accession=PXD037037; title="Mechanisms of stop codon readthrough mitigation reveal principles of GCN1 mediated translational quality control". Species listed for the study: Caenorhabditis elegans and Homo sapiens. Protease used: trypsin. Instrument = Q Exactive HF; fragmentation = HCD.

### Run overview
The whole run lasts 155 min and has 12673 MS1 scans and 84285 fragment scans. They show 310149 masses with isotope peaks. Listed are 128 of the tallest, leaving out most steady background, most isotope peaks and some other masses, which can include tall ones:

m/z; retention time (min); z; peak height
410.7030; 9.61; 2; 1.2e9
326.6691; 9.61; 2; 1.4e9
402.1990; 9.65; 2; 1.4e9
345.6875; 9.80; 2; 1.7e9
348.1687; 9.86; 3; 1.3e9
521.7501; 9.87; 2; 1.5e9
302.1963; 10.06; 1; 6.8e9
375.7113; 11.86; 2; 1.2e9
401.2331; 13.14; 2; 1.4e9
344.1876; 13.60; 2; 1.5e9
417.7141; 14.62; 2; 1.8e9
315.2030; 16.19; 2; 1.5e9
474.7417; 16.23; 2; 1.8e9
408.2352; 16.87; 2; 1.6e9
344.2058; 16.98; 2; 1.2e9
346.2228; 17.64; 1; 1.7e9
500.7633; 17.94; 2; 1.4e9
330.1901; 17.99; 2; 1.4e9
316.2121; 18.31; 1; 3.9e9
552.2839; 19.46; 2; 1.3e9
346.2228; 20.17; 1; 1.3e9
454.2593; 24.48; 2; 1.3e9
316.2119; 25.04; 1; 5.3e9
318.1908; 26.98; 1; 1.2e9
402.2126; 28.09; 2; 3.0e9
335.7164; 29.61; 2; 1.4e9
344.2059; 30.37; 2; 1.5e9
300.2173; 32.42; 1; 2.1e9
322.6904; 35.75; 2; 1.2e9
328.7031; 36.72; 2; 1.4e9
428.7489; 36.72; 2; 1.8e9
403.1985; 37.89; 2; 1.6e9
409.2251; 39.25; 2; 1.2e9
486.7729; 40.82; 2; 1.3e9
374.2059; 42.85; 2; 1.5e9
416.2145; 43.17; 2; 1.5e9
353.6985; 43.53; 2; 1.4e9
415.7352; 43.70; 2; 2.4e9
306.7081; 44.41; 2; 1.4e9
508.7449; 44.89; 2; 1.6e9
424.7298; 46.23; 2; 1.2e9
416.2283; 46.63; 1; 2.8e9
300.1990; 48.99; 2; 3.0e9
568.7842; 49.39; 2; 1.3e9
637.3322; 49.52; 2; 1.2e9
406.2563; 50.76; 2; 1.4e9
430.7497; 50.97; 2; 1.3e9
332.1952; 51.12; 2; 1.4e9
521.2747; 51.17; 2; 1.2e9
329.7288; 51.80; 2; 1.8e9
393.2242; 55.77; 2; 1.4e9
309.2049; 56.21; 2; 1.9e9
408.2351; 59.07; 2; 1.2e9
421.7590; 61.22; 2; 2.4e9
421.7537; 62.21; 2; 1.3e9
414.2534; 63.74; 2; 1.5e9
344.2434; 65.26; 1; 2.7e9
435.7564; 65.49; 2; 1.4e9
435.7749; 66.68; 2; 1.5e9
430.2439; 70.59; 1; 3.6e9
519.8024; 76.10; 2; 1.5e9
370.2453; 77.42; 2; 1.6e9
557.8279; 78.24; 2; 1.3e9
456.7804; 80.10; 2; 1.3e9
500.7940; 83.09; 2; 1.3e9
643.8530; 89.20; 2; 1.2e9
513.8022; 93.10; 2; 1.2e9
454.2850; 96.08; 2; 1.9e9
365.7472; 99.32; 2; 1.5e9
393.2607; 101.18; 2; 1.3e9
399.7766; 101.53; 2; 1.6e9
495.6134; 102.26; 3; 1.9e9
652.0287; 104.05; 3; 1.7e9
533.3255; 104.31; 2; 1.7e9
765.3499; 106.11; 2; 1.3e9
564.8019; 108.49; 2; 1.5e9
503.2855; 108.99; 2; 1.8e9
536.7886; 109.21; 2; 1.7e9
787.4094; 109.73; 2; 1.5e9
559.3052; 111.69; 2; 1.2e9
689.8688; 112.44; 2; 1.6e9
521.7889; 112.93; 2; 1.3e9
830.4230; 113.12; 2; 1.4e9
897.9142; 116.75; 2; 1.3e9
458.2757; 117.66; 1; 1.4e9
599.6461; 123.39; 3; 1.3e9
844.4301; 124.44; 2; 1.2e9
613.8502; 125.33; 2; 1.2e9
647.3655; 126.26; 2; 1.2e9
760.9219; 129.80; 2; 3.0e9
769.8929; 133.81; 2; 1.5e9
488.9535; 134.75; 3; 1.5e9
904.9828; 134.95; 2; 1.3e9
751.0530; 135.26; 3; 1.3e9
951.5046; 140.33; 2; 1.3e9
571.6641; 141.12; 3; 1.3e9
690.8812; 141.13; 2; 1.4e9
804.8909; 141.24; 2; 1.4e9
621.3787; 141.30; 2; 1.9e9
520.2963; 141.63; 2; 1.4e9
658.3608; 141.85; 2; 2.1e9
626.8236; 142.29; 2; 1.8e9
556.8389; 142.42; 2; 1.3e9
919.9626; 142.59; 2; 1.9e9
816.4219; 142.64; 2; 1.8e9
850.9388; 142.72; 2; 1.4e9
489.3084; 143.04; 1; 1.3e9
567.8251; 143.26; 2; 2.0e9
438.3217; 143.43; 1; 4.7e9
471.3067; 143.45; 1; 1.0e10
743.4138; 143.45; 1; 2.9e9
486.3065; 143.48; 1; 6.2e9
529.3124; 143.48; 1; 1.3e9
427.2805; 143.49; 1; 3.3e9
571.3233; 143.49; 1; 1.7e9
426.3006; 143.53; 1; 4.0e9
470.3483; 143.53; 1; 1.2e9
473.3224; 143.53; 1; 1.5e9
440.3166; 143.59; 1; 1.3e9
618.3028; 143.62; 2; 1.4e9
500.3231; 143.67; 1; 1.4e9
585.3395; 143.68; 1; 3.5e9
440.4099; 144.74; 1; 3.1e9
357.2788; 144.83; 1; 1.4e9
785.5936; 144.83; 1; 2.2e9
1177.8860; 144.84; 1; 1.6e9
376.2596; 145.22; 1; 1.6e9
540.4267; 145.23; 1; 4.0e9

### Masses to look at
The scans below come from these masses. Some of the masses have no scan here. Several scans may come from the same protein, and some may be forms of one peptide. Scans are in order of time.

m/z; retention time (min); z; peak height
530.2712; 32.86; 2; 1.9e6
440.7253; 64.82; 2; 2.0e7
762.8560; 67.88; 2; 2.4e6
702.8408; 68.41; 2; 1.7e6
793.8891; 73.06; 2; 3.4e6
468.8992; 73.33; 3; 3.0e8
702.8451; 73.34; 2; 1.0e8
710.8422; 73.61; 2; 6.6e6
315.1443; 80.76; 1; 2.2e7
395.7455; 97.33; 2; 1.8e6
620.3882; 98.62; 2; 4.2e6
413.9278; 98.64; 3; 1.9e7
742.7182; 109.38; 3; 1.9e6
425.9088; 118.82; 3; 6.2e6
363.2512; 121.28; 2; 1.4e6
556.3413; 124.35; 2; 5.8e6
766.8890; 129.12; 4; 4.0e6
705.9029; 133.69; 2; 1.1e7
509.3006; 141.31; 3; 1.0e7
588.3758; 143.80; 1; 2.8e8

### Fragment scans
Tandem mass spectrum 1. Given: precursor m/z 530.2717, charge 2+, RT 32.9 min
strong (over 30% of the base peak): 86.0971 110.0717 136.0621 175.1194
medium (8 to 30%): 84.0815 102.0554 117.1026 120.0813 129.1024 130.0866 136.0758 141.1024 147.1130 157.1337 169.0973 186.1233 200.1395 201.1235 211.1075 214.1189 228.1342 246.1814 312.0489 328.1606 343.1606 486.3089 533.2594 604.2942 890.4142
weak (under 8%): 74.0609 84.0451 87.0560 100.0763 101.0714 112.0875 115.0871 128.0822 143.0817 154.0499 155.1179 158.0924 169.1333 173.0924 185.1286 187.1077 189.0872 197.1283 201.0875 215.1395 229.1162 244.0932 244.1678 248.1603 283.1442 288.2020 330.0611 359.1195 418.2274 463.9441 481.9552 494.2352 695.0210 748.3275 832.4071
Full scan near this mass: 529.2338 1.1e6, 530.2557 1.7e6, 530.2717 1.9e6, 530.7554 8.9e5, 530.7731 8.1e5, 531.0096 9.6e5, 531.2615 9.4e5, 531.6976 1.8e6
Ion assignments:
y1 +K 147.1130
y2 +V 246.1814
y4 +GD 418.2274
y5 +N(deam) 533.2594
y6 +A 604.2942
y8 +DI 832.4071
b2 +VQ 228.1342
b3 +D 343.1606
y1-H2O 129.1024
y1-NH3 130.0866
b2-NH3 211.1075
a2 200.1395
internal AN(deam)G 244.0932
internal AN(deam)GD 359.1195
immonium Q-NH3 84.0451
immonium K-NH3 84.0815
immonium L/I 86.0971
immonium Q 101.0714
Leading candidate: VQDIAN(deam)GDVK [0.98]
Protein: Paralyzed arrest at two-fold protein 6 (pat-6, O16785)

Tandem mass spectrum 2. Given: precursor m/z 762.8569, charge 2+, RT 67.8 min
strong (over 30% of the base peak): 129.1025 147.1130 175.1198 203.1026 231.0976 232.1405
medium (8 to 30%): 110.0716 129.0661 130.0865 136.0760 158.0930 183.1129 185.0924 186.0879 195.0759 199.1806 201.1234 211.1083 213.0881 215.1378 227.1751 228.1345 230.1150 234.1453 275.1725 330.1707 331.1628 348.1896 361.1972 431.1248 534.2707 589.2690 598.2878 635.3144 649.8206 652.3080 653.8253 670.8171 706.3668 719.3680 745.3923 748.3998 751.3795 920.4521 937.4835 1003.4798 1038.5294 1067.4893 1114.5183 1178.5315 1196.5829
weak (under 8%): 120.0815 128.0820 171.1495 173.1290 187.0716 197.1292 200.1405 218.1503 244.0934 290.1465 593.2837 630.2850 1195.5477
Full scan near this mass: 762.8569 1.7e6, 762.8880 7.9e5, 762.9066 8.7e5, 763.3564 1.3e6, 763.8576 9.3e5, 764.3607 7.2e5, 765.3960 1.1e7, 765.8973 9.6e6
Ion assignments:
y1 +K 147.1130
y2 +S 234.1453
y3 +N 348.1896
y4 +W 534.2707
y5 +T 635.3144
y6 +I 748.3998
y8 +GD 920.4521
y9 +M(ox) 1067.4893
y10 +Q 1195.5477
y10++ 598.2878
b2 +TE 231.0976
b3 +V 330.1707
y1-H2O 129.1025
y1-NH3 130.0865
y3-NH3 331.1628
y10-NH3 1178.5315
y10-H2O++ 589.2690
b2-H2O 213.0881
a2 203.1026
internal VQ-CO 200.1405
internal VQ 228.1345
Leading candidate: TEVQM(ox)GDITWNSK [0.99]
Protein: Large ribosomal subunit protein uL23m (mrpl-23, Q9GYS9)

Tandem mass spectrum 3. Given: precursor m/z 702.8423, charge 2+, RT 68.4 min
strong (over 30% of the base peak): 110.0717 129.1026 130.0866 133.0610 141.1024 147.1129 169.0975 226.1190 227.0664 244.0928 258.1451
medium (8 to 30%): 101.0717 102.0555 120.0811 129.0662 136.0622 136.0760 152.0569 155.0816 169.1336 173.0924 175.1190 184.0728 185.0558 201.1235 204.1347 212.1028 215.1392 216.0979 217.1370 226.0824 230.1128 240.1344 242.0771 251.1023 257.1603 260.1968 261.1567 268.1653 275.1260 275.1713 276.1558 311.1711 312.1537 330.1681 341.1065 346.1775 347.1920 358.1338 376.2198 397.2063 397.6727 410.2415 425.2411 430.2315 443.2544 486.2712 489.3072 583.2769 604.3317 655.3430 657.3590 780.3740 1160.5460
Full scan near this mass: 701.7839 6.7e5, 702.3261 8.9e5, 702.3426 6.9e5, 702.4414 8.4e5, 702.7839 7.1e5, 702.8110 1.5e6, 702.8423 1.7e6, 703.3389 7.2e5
Ion assignments:
y1 +R 175.1190
y10 1160.5460
b3 +IMT 346.1775
a2 217.1370
immonium E 102.0555
Leading candidate: IMTAEEDTLPER [0.50] or KRNSEDEAQEAK [0.05]
The fragments do not clearly separate these candidates.
Protein: Aquaporin (aqp-1, Q19949), if the peptide is right

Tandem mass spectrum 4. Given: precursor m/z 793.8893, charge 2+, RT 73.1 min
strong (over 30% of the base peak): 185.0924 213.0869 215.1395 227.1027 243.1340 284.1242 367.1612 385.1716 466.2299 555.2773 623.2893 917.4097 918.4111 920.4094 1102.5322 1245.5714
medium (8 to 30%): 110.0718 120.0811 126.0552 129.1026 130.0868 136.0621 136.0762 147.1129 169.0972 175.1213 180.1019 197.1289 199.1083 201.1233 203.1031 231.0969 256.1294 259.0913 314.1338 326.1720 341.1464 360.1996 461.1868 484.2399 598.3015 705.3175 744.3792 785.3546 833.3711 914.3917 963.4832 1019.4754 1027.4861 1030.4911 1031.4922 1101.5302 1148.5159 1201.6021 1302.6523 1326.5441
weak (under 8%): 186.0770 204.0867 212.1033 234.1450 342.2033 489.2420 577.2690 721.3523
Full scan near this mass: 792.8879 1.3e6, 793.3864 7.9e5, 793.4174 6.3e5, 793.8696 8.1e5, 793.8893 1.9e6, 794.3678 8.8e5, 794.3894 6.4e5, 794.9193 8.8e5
Ion assignments:
y1 +R 175.1213
y3 +GQ 360.1996
y4 +E 489.2420
y6 +SE 705.3175
y7 +Q 833.3711
y8 +S 920.4094
y9 +V 1019.4754
y10 +E 1148.5159
y11 +P 1245.5714
y11++ 623.2893
b2 +IE 243.1340
b3 +V 342.2033
a2 215.1395
internal EVP 326.1720
Leading candidate: IEVPEVSQSEEGQR [0.99]
Protein: Paralyzed arrest at two-fold protein 6 (pat-6, O16785)

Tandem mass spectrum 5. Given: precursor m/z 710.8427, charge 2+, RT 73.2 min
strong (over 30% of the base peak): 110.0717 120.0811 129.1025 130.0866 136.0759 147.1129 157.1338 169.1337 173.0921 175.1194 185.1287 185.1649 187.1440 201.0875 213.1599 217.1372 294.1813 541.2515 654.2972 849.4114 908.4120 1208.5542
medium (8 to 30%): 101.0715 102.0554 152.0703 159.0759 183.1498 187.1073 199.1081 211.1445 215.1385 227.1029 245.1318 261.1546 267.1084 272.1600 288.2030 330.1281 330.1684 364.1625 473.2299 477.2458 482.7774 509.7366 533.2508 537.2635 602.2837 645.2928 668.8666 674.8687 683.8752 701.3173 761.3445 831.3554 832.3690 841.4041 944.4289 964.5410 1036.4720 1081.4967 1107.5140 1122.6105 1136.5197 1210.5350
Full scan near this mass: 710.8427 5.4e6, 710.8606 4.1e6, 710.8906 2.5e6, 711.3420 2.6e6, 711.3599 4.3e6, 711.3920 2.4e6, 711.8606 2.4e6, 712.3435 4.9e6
Ion assignments: no assignments
Leading candidate: unassigned

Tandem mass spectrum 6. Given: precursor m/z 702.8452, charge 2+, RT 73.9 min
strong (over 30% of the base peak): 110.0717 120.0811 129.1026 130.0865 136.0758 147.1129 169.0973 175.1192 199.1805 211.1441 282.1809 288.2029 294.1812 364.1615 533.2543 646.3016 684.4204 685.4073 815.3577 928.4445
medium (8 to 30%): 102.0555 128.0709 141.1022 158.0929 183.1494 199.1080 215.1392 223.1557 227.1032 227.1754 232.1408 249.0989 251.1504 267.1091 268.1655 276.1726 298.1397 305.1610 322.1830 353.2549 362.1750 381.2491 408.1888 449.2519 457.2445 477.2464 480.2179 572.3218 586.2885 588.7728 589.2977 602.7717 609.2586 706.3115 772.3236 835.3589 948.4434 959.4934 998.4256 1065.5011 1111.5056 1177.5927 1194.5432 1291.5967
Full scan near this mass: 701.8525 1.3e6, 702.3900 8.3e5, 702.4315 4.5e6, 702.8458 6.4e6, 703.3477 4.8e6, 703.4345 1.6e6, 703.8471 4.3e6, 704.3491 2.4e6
Ion assignments:
y1 +K 147.1129
y2 +F 294.1812
y3 +Y 457.2445
y4 +E 586.2885
y6 +ND 815.3577
y7 +I 928.4445
y8 +H 1065.5011
y8++ 533.2543
y9 +E 1194.5432
y10 +P 1291.5967
y10++ 646.3016
b2 +IP 211.1441
b4 +EH 477.2464
b8 948.4434
b9 +Y 1111.5056
y1-H2O 129.1026
y1-NH3 130.0865
y2-H2O 276.1726
y9-H2O++ 588.7728
b5-H2O 572.3218
a2 183.1494
a4 449.2519
internal PE-CO 199.1080
internal HI-CO 223.1557
internal PE 227.1032
internal EH-H2O 249.0989
internal HI 251.1504
internal EH 267.1091
internal PEH 364.1615
internal HIND 480.2179
internal PEHIND 706.3115
immonium E 102.0555
immonium H 110.0717
immonium F 120.0811
immonium Y 136.0758
Leading candidate: IPEHINDEYFK [0.99]
Protein: Large ribosomal subunit protein eL6 (rpl-6, P47991)

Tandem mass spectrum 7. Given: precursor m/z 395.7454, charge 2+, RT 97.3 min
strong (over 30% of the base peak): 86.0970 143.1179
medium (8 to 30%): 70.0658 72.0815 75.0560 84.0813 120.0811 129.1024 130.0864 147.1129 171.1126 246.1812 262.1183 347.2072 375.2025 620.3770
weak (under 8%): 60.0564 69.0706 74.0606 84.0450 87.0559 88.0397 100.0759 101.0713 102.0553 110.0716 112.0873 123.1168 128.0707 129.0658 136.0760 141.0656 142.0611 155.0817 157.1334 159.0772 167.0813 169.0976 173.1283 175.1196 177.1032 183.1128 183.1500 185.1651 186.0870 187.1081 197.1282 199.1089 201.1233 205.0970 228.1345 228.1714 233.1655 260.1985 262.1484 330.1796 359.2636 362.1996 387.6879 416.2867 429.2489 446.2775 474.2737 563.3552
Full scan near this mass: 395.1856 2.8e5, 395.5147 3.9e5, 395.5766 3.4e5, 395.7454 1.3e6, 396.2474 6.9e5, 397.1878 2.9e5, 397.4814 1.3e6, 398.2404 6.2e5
Ion assignments:
y1 +K 147.1129
y2 +V 246.1812
y3 +L 359.2636
y4 +G 416.2867
y5 +F 563.3552
y6 +G 620.3770
b2 +GI 171.1126
b3 +G 228.1345
b4 +F 375.2025
y1-H2O 129.1024
y1-NH3 130.0864
y2-H2O 228.1714
a2 143.1179
a4 347.2072
internal GF-CO 177.1032
internal GF 205.0970
internal GFG 262.1183
immonium V 72.0815
immonium K-NH3 84.0813
immonium L/I 86.0970
immonium F 120.0811
Leading candidate: GIGFGLVK [0.99]
Protein: DeHydrogenases, Short chain (C30G12.2, Q09486)

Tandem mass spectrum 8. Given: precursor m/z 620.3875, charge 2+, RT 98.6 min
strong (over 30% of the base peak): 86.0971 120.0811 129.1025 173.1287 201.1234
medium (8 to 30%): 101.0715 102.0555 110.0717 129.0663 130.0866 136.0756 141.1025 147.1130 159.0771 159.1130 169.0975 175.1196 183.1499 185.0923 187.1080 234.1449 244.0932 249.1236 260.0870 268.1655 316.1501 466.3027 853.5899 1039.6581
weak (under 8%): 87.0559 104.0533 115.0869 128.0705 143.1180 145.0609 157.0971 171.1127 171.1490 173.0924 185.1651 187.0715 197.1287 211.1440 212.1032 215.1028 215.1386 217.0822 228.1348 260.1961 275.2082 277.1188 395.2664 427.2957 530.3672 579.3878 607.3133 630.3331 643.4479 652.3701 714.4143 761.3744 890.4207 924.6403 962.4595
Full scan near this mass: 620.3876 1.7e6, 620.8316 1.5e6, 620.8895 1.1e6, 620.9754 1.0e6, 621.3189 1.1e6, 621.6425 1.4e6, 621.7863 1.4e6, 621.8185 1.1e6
Ion assignments:
y1 +K 147.1130
y2 +K 275.2082
y5 +AAI 530.3672
y6 +L 643.4479
y8 +PI 853.5899
y8++ 427.2957
y10 +DA 1039.6581
b2 +TV 201.1234
b3 +D 316.1501
y1-H2O 129.1025
y1-NH3 130.0866
a2 173.1287
internal AP-CO 141.1025
internal DA-CO 159.0771
internal AP 169.0975
internal PI-CO 183.1499
internal DA 187.0715
internal VD-CO 187.1080
internal PI 211.1440
internal VD 215.1028
internal APIL 395.2664
internal PILAA 466.3027
internal PILAAI 579.3878
immonium L/I 86.0971
Leading candidate: TVDAPILAAIKK [0.99]
Protein: Large ribosomal subunit protein eL6 (rpl-6, P47991)

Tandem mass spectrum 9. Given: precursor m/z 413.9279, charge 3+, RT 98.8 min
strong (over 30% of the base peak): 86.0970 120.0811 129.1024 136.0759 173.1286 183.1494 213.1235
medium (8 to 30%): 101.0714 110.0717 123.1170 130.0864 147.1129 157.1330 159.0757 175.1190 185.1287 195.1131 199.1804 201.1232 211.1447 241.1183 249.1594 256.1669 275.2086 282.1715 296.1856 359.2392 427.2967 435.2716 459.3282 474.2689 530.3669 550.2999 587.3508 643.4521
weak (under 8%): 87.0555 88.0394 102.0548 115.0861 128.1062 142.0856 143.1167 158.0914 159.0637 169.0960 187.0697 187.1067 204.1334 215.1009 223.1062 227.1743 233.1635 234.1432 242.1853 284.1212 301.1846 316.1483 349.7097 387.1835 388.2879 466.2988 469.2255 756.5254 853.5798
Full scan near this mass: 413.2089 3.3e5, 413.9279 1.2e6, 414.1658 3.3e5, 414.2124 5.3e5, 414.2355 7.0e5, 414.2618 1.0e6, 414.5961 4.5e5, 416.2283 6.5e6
Same neutral mass as scan 8, at another charge and at about the same time. Recurring here: that scan's b2, b3, y1, y2, y5, y6, y8 and y8++.
Ion assignments:
y1 +K 147.1129
y2 +K 275.2086
y3 +I 388.2879
y4 +A 459.3282
y5 +A 530.3669
y6 +L 643.4521
y7 +I 756.5254
y8 +P 853.5798
y8++ 427.2967
b2 +TV 201.1232
b3 +D 316.1483
b4 +A 387.1835
y1-H2O 129.1024
y1-NH3 130.0864
a2 173.1286
internal LAA 256.1669
internal DAP 284.1212
internal PILAA 466.2988
immonium L/I 86.0970
immonium D 88.0394
Leading candidate: TVDAPILAAIKK [0.99]
Protein: Large ribosomal subunit protein eL6 (rpl-6, P47991)

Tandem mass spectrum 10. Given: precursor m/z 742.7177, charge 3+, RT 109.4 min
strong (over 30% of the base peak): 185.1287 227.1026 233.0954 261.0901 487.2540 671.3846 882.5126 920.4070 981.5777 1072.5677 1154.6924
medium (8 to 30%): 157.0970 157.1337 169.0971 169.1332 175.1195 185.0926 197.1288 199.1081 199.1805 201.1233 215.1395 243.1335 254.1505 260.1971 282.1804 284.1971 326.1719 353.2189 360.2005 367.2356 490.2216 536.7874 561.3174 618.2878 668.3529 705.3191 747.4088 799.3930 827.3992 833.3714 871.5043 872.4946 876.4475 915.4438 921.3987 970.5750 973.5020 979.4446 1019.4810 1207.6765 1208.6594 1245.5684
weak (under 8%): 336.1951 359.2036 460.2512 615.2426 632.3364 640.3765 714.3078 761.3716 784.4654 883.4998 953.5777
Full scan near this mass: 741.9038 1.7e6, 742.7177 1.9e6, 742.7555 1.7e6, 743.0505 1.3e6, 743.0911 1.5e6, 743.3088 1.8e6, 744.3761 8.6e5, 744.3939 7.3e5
Against scan 4, the neutral mass is about 639.37 Da heavier. Recurring here: that scan's b2, y1, y3, y6, y7, y8, y9 and y11. Moved by the same mass: that scan's b3 to 981.5777 (b8 here).
Ion assignments:
y1 +R 175.1195
y3 +GQ 360.2005
y5 +EE 618.2878
y6 +S 705.3191
y7 +Q 833.3714
y8 +S 920.4070
y9 +V 1019.4810
y11 +PE 1245.5684
b2 +LE 243.1335
b5 +QIR 640.3765
b7 +IE 882.5126
b8 +V 981.5777
b10 +PE 1207.6765
a2 215.1395
a8 953.5777
internal EVP 326.1719
Leading candidate: LEQIRIEVPEVSQSEEGQR [0.99]
Protein: Paralyzed arrest at two-fold protein 6 (pat-6, O16785)

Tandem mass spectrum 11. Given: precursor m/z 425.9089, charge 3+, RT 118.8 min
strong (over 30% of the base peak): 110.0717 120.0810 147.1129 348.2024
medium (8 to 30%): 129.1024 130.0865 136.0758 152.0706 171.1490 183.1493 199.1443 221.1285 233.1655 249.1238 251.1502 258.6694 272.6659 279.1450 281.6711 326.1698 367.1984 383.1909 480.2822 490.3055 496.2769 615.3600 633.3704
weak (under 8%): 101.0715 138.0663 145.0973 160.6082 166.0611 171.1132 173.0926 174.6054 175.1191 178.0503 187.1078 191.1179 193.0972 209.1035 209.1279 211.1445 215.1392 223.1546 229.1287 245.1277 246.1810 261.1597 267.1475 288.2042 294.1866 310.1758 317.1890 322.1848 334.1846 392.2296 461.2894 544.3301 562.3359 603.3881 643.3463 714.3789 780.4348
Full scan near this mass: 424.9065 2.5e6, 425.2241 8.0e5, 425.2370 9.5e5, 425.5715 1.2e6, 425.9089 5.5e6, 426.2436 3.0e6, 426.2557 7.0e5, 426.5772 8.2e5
Ion assignments: no assignments
Leading candidate: no confident match

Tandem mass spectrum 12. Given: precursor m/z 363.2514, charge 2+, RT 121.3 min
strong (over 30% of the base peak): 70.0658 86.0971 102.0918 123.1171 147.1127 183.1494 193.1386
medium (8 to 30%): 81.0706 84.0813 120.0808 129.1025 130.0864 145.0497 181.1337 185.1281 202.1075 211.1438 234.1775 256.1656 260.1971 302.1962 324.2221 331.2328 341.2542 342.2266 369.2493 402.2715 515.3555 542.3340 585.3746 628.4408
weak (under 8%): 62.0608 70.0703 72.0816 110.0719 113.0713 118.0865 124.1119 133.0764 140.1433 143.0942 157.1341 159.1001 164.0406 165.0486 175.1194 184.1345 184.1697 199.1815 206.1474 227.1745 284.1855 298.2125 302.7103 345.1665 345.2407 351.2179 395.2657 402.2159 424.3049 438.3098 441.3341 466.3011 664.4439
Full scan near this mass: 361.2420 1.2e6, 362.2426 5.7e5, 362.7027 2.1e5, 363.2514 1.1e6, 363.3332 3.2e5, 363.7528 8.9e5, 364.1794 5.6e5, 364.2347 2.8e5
Ion assignments:
y1 +K 147.1127
y2 +I 260.1971
y3 +A 331.2328
y4 +A 402.2715
y5 +L 515.3555
y6 +I 628.4408
b2 +PI 211.1438
b4 +LA 395.2657
b5 +A 466.3011
y1-H2O 129.1025
y1-NH3 130.0864
a2 183.1494
a5 438.3098
internal LAA 256.1656
internal ILA 298.2125
internal ILAA 369.2493
immonium P 70.0658
immonium K-NH3 84.0813
immonium L/I 86.0971
Leading candidate: PILAAIK [0.99]
Protein: Large ribosomal subunit protein eL6 (rpl-6, P47991) (or a close relative)

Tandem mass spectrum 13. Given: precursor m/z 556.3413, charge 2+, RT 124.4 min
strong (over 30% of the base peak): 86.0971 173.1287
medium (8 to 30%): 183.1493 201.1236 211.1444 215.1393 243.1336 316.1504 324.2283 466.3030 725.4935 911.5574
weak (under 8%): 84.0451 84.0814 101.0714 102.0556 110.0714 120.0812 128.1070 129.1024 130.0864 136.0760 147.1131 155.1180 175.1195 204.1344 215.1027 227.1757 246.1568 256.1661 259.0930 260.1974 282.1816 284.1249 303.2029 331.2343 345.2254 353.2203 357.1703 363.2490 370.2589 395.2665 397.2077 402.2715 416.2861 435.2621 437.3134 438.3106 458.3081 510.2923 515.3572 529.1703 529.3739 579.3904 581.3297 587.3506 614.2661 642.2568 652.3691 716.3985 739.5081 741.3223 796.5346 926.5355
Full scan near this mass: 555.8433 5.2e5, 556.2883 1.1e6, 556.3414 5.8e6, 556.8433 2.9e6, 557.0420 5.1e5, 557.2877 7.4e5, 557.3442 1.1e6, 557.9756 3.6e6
Against scan 8, the neutral mass is about 128.09 Da lighter. Shared peaks include scan 8's b2, b3 and y1. Shifted by that mass, divided by the ion's charge: scan 8's y5 to 402.2715 (y4 here), y6 to 515.3572 (y5 here), y8 to 725.4935 (y7 here), y8++ to 363.2490 (y7++ here), y10 to 911.5574 (y9 here).
Ion assignments:
y1 +K 147.1131
y2 +I 260.1974
y3 +A 331.2343
y4 +A 402.2715
y5 +L 515.3572
y7 +PI 725.4935
y7++ 363.2490
y8 +A 796.5346
y9 +D 911.5574
b2 +TV 201.1236
b3 +D 316.1504
y1-H2O 129.1024
y1-NH3 130.0864
a2 173.1287
internal PI-CO 183.1493
internal PI 211.1444
internal VD 215.1027
internal IL 227.1757
internal LAA 256.1661
internal API 282.1816
internal DAP 284.1249
internal PIL 324.2283
internal APIL 395.2665
internal DAPI 397.2077
internal PILAA 466.3030
internal PILAAI 579.3904
immonium K-NH3 84.0814
immonium L/I 86.0971
Leading candidate: TVDAPILAAIK [0.99]
Protein: Large ribosomal subunit protein eL6 (rpl-6, P47991)

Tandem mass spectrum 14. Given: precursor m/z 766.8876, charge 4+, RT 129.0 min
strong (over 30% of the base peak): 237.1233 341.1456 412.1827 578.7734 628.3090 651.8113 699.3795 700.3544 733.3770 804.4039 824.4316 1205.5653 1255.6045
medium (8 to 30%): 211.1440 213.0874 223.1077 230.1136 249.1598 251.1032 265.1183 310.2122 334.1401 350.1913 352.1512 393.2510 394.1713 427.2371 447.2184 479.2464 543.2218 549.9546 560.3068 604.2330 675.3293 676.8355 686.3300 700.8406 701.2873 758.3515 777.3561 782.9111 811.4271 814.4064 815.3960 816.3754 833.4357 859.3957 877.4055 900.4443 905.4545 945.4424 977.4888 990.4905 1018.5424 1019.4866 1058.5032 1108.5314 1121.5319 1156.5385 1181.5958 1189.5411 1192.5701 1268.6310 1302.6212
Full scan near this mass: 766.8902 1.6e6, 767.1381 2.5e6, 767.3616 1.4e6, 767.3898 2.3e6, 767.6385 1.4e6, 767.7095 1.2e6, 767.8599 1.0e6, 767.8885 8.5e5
Ion assignments:
y7 699.3795
y7++ 350.1913
y8 +D 814.4064
y9 +M 945.4424
y11 +PY 1205.5653
y12 +P 1302.6212
y12++ 651.8113
b7 777.3561
b9 +IE 1019.4866
b10 +H 1156.5385
b10++ 578.7734
b11 +V 1255.6045
b11++ 628.3090
b12++ +P 676.8355
b13++ +I 733.3770
b14++ +V 782.9111
b15++ +T 833.4357
b15-H2O++ 824.4316
internal VPI 310.2122
Leading candidate: PEHQAVDIEHVPIVTPPPYMDPANAQAK [0.90]
Protein: LITAF domain-containing protein (CELE_T04C12.11, F5GUG4)

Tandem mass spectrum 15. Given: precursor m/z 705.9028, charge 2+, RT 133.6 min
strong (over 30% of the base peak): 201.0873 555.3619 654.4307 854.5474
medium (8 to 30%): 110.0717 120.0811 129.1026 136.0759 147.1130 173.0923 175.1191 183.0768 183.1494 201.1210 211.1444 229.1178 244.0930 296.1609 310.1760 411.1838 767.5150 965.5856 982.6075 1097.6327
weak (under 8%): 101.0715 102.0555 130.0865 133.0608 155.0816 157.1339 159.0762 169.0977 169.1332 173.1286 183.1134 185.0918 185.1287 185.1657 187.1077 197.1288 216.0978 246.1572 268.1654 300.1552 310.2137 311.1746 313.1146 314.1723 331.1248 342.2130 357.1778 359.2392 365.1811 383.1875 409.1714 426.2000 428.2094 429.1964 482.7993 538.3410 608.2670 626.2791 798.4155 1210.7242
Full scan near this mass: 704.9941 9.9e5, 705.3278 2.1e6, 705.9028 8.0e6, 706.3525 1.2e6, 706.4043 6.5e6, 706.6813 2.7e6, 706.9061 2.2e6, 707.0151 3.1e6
Ion assignments:
y1 +R 175.1191
y2 +A 246.1572
y3 +L 359.2392
y5 +PV 555.3619
y6 +V 654.4307
y7 +L 767.5150
y8 +S 854.5474
y9 +Q 982.6075
y10 +D 1097.6327
y11 +L 1210.7242
b2 +EA 201.0873
b3 +L 314.1723
b4 +D 429.1964
y3-NH3 342.2130
y5-NH3 538.3410
y9-NH3 965.5856
y9-H2O++ 482.7993
b2-H2O 183.0768
b3-H2O 296.1609
b4-H2O 411.1838
b6-H2O 626.2791
a1 102.0555
a2 173.0923
internal AL-CO 157.1339
internal VP-CO 169.1332
internal AL 185.1287
internal VP 197.1288
internal QS 216.0978
internal LD 229.1178
internal DQ 244.0930
internal ALD 300.1552
internal LVP 310.2137
internal DQS-H2O 313.1146
internal DQS 331.1248
internal LDQ 357.1778
immonium Q 101.0715
Leading candidate: EALDQSLVPVLAR [0.99]
Protein: Paralyzed arrest at two-fold protein 6 (pat-6, O16785)

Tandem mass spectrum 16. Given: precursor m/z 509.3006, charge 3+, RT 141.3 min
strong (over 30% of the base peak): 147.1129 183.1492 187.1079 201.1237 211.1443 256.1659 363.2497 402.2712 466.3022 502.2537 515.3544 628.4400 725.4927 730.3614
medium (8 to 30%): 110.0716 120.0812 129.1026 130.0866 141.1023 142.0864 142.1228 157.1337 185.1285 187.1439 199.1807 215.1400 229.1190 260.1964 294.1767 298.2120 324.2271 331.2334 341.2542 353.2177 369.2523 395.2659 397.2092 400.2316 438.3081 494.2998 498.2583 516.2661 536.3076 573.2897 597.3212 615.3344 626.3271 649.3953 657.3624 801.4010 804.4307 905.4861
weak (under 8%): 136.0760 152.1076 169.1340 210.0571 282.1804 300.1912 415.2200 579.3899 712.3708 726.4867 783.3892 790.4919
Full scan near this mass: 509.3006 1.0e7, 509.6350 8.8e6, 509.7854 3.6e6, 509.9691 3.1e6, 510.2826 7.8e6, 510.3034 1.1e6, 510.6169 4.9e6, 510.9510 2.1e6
Relative to scan 13, the neutral mass is about 414.21 Da heavier. Recurring here: that scan's y1, y2, y3, y4, y5, y7 and y7++. Shifted by that mass: scan 13's b2 to 615.3344 (b5 here), b3 to 730.3614 (b6 here).
Ion assignments:
y1 +K 147.1129
y2 +I 260.1964
y3 +A 331.2334
y4 +A 402.2712
y5 +L 515.3544
y6 +I 628.4400
y7 +P 725.4927
y7++ 363.2497
y12++ 649.3953
b2 +DI 229.1190
b3 +K(cm) 415.2200
b4 +T 516.2661
b5 +V 615.3344
b6 +D 730.3614
b7 +A 801.4010
y1-H2O 129.1026
y1-NH3 130.0866
b3-H2O 397.2092
b4-H2O 498.2583
b5-H2O 597.3212
b7-H2O 783.3892
a2 201.1237
internal LA-CO 157.1337
internal PI-CO 183.1492
internal LA 185.1285
internal PI 211.1443
internal LAA 256.1659
internal API 282.1804
internal ILA 298.2120
internal IK(cm) 300.1912
internal PIL 324.2271
internal ILAA 369.2523
internal APIL 395.2659
internal PILAA 466.3022
internal K(cm)TVD 502.2537
internal PILAAI 579.3899
Leading candidate: DIK(cm)TVDAPILAAIK [0.75]
Protein: Large ribosomal subunit protein eL6 (rpl-6, P47991), if the peptide is right

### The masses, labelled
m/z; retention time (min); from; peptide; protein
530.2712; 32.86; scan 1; VQDIAN(deam)GDVK; pat-6
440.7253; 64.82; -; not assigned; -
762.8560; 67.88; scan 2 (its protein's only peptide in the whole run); TEVQM(ox)GDITWNSK; mrpl-23 (rests on one peptide)
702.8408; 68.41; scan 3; IMTAEEDTLPER (uncertain); aqp-1, if the peptide is right
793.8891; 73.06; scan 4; IEVPEVSQSEEGQR; pat-6
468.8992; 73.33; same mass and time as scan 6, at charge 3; IPEHINDEYFK; rpl-6
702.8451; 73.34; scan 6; IPEHINDEYFK; rpl-6
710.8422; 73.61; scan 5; not assigned; -
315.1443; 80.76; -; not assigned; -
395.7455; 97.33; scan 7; GIGFGLVK; C30G12.2
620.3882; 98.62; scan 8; TVDAPILAAIKK; rpl-6
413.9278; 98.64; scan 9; TVDAPILAAIKK; rpl-6
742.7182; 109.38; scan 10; LEQIRIEVPEVSQSEEGQR; pat-6
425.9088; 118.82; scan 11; not assigned; -
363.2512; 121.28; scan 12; PILAAIK; rpl-6 (or a close relative)
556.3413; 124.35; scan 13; TVDAPILAAIK; rpl-6
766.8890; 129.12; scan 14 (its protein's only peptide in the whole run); PEHQAVDIEHVPIVTPPPYMDPANAQAK; LITAF domain-containing protein (F5GUG4) (rests on one peptide)
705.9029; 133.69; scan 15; EALDQSLVPVLAR; pat-6
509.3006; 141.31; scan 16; DIK(cm)TVDAPILAAIK (uncertain); rpl-6, if the peptide is right
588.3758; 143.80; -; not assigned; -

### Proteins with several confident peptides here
- Scans 1, 4, 10 and 15: 4 peptides of Paralyzed arrest at two-fold protein 6 (pat-6, O16785). These scans cover residues 63-75, 140-158 and 350-359 of its 375 residues.
- Scans 6, 8, 9, 12 and 13: 4 peptides of Large ribosomal subunit protein eL6 (rpl-6, P47991). These scans cover residues 136-146 and 178-189 of its 217 residues. 1 of the peptides could also come from a close relative. Scan 16 may belong here too.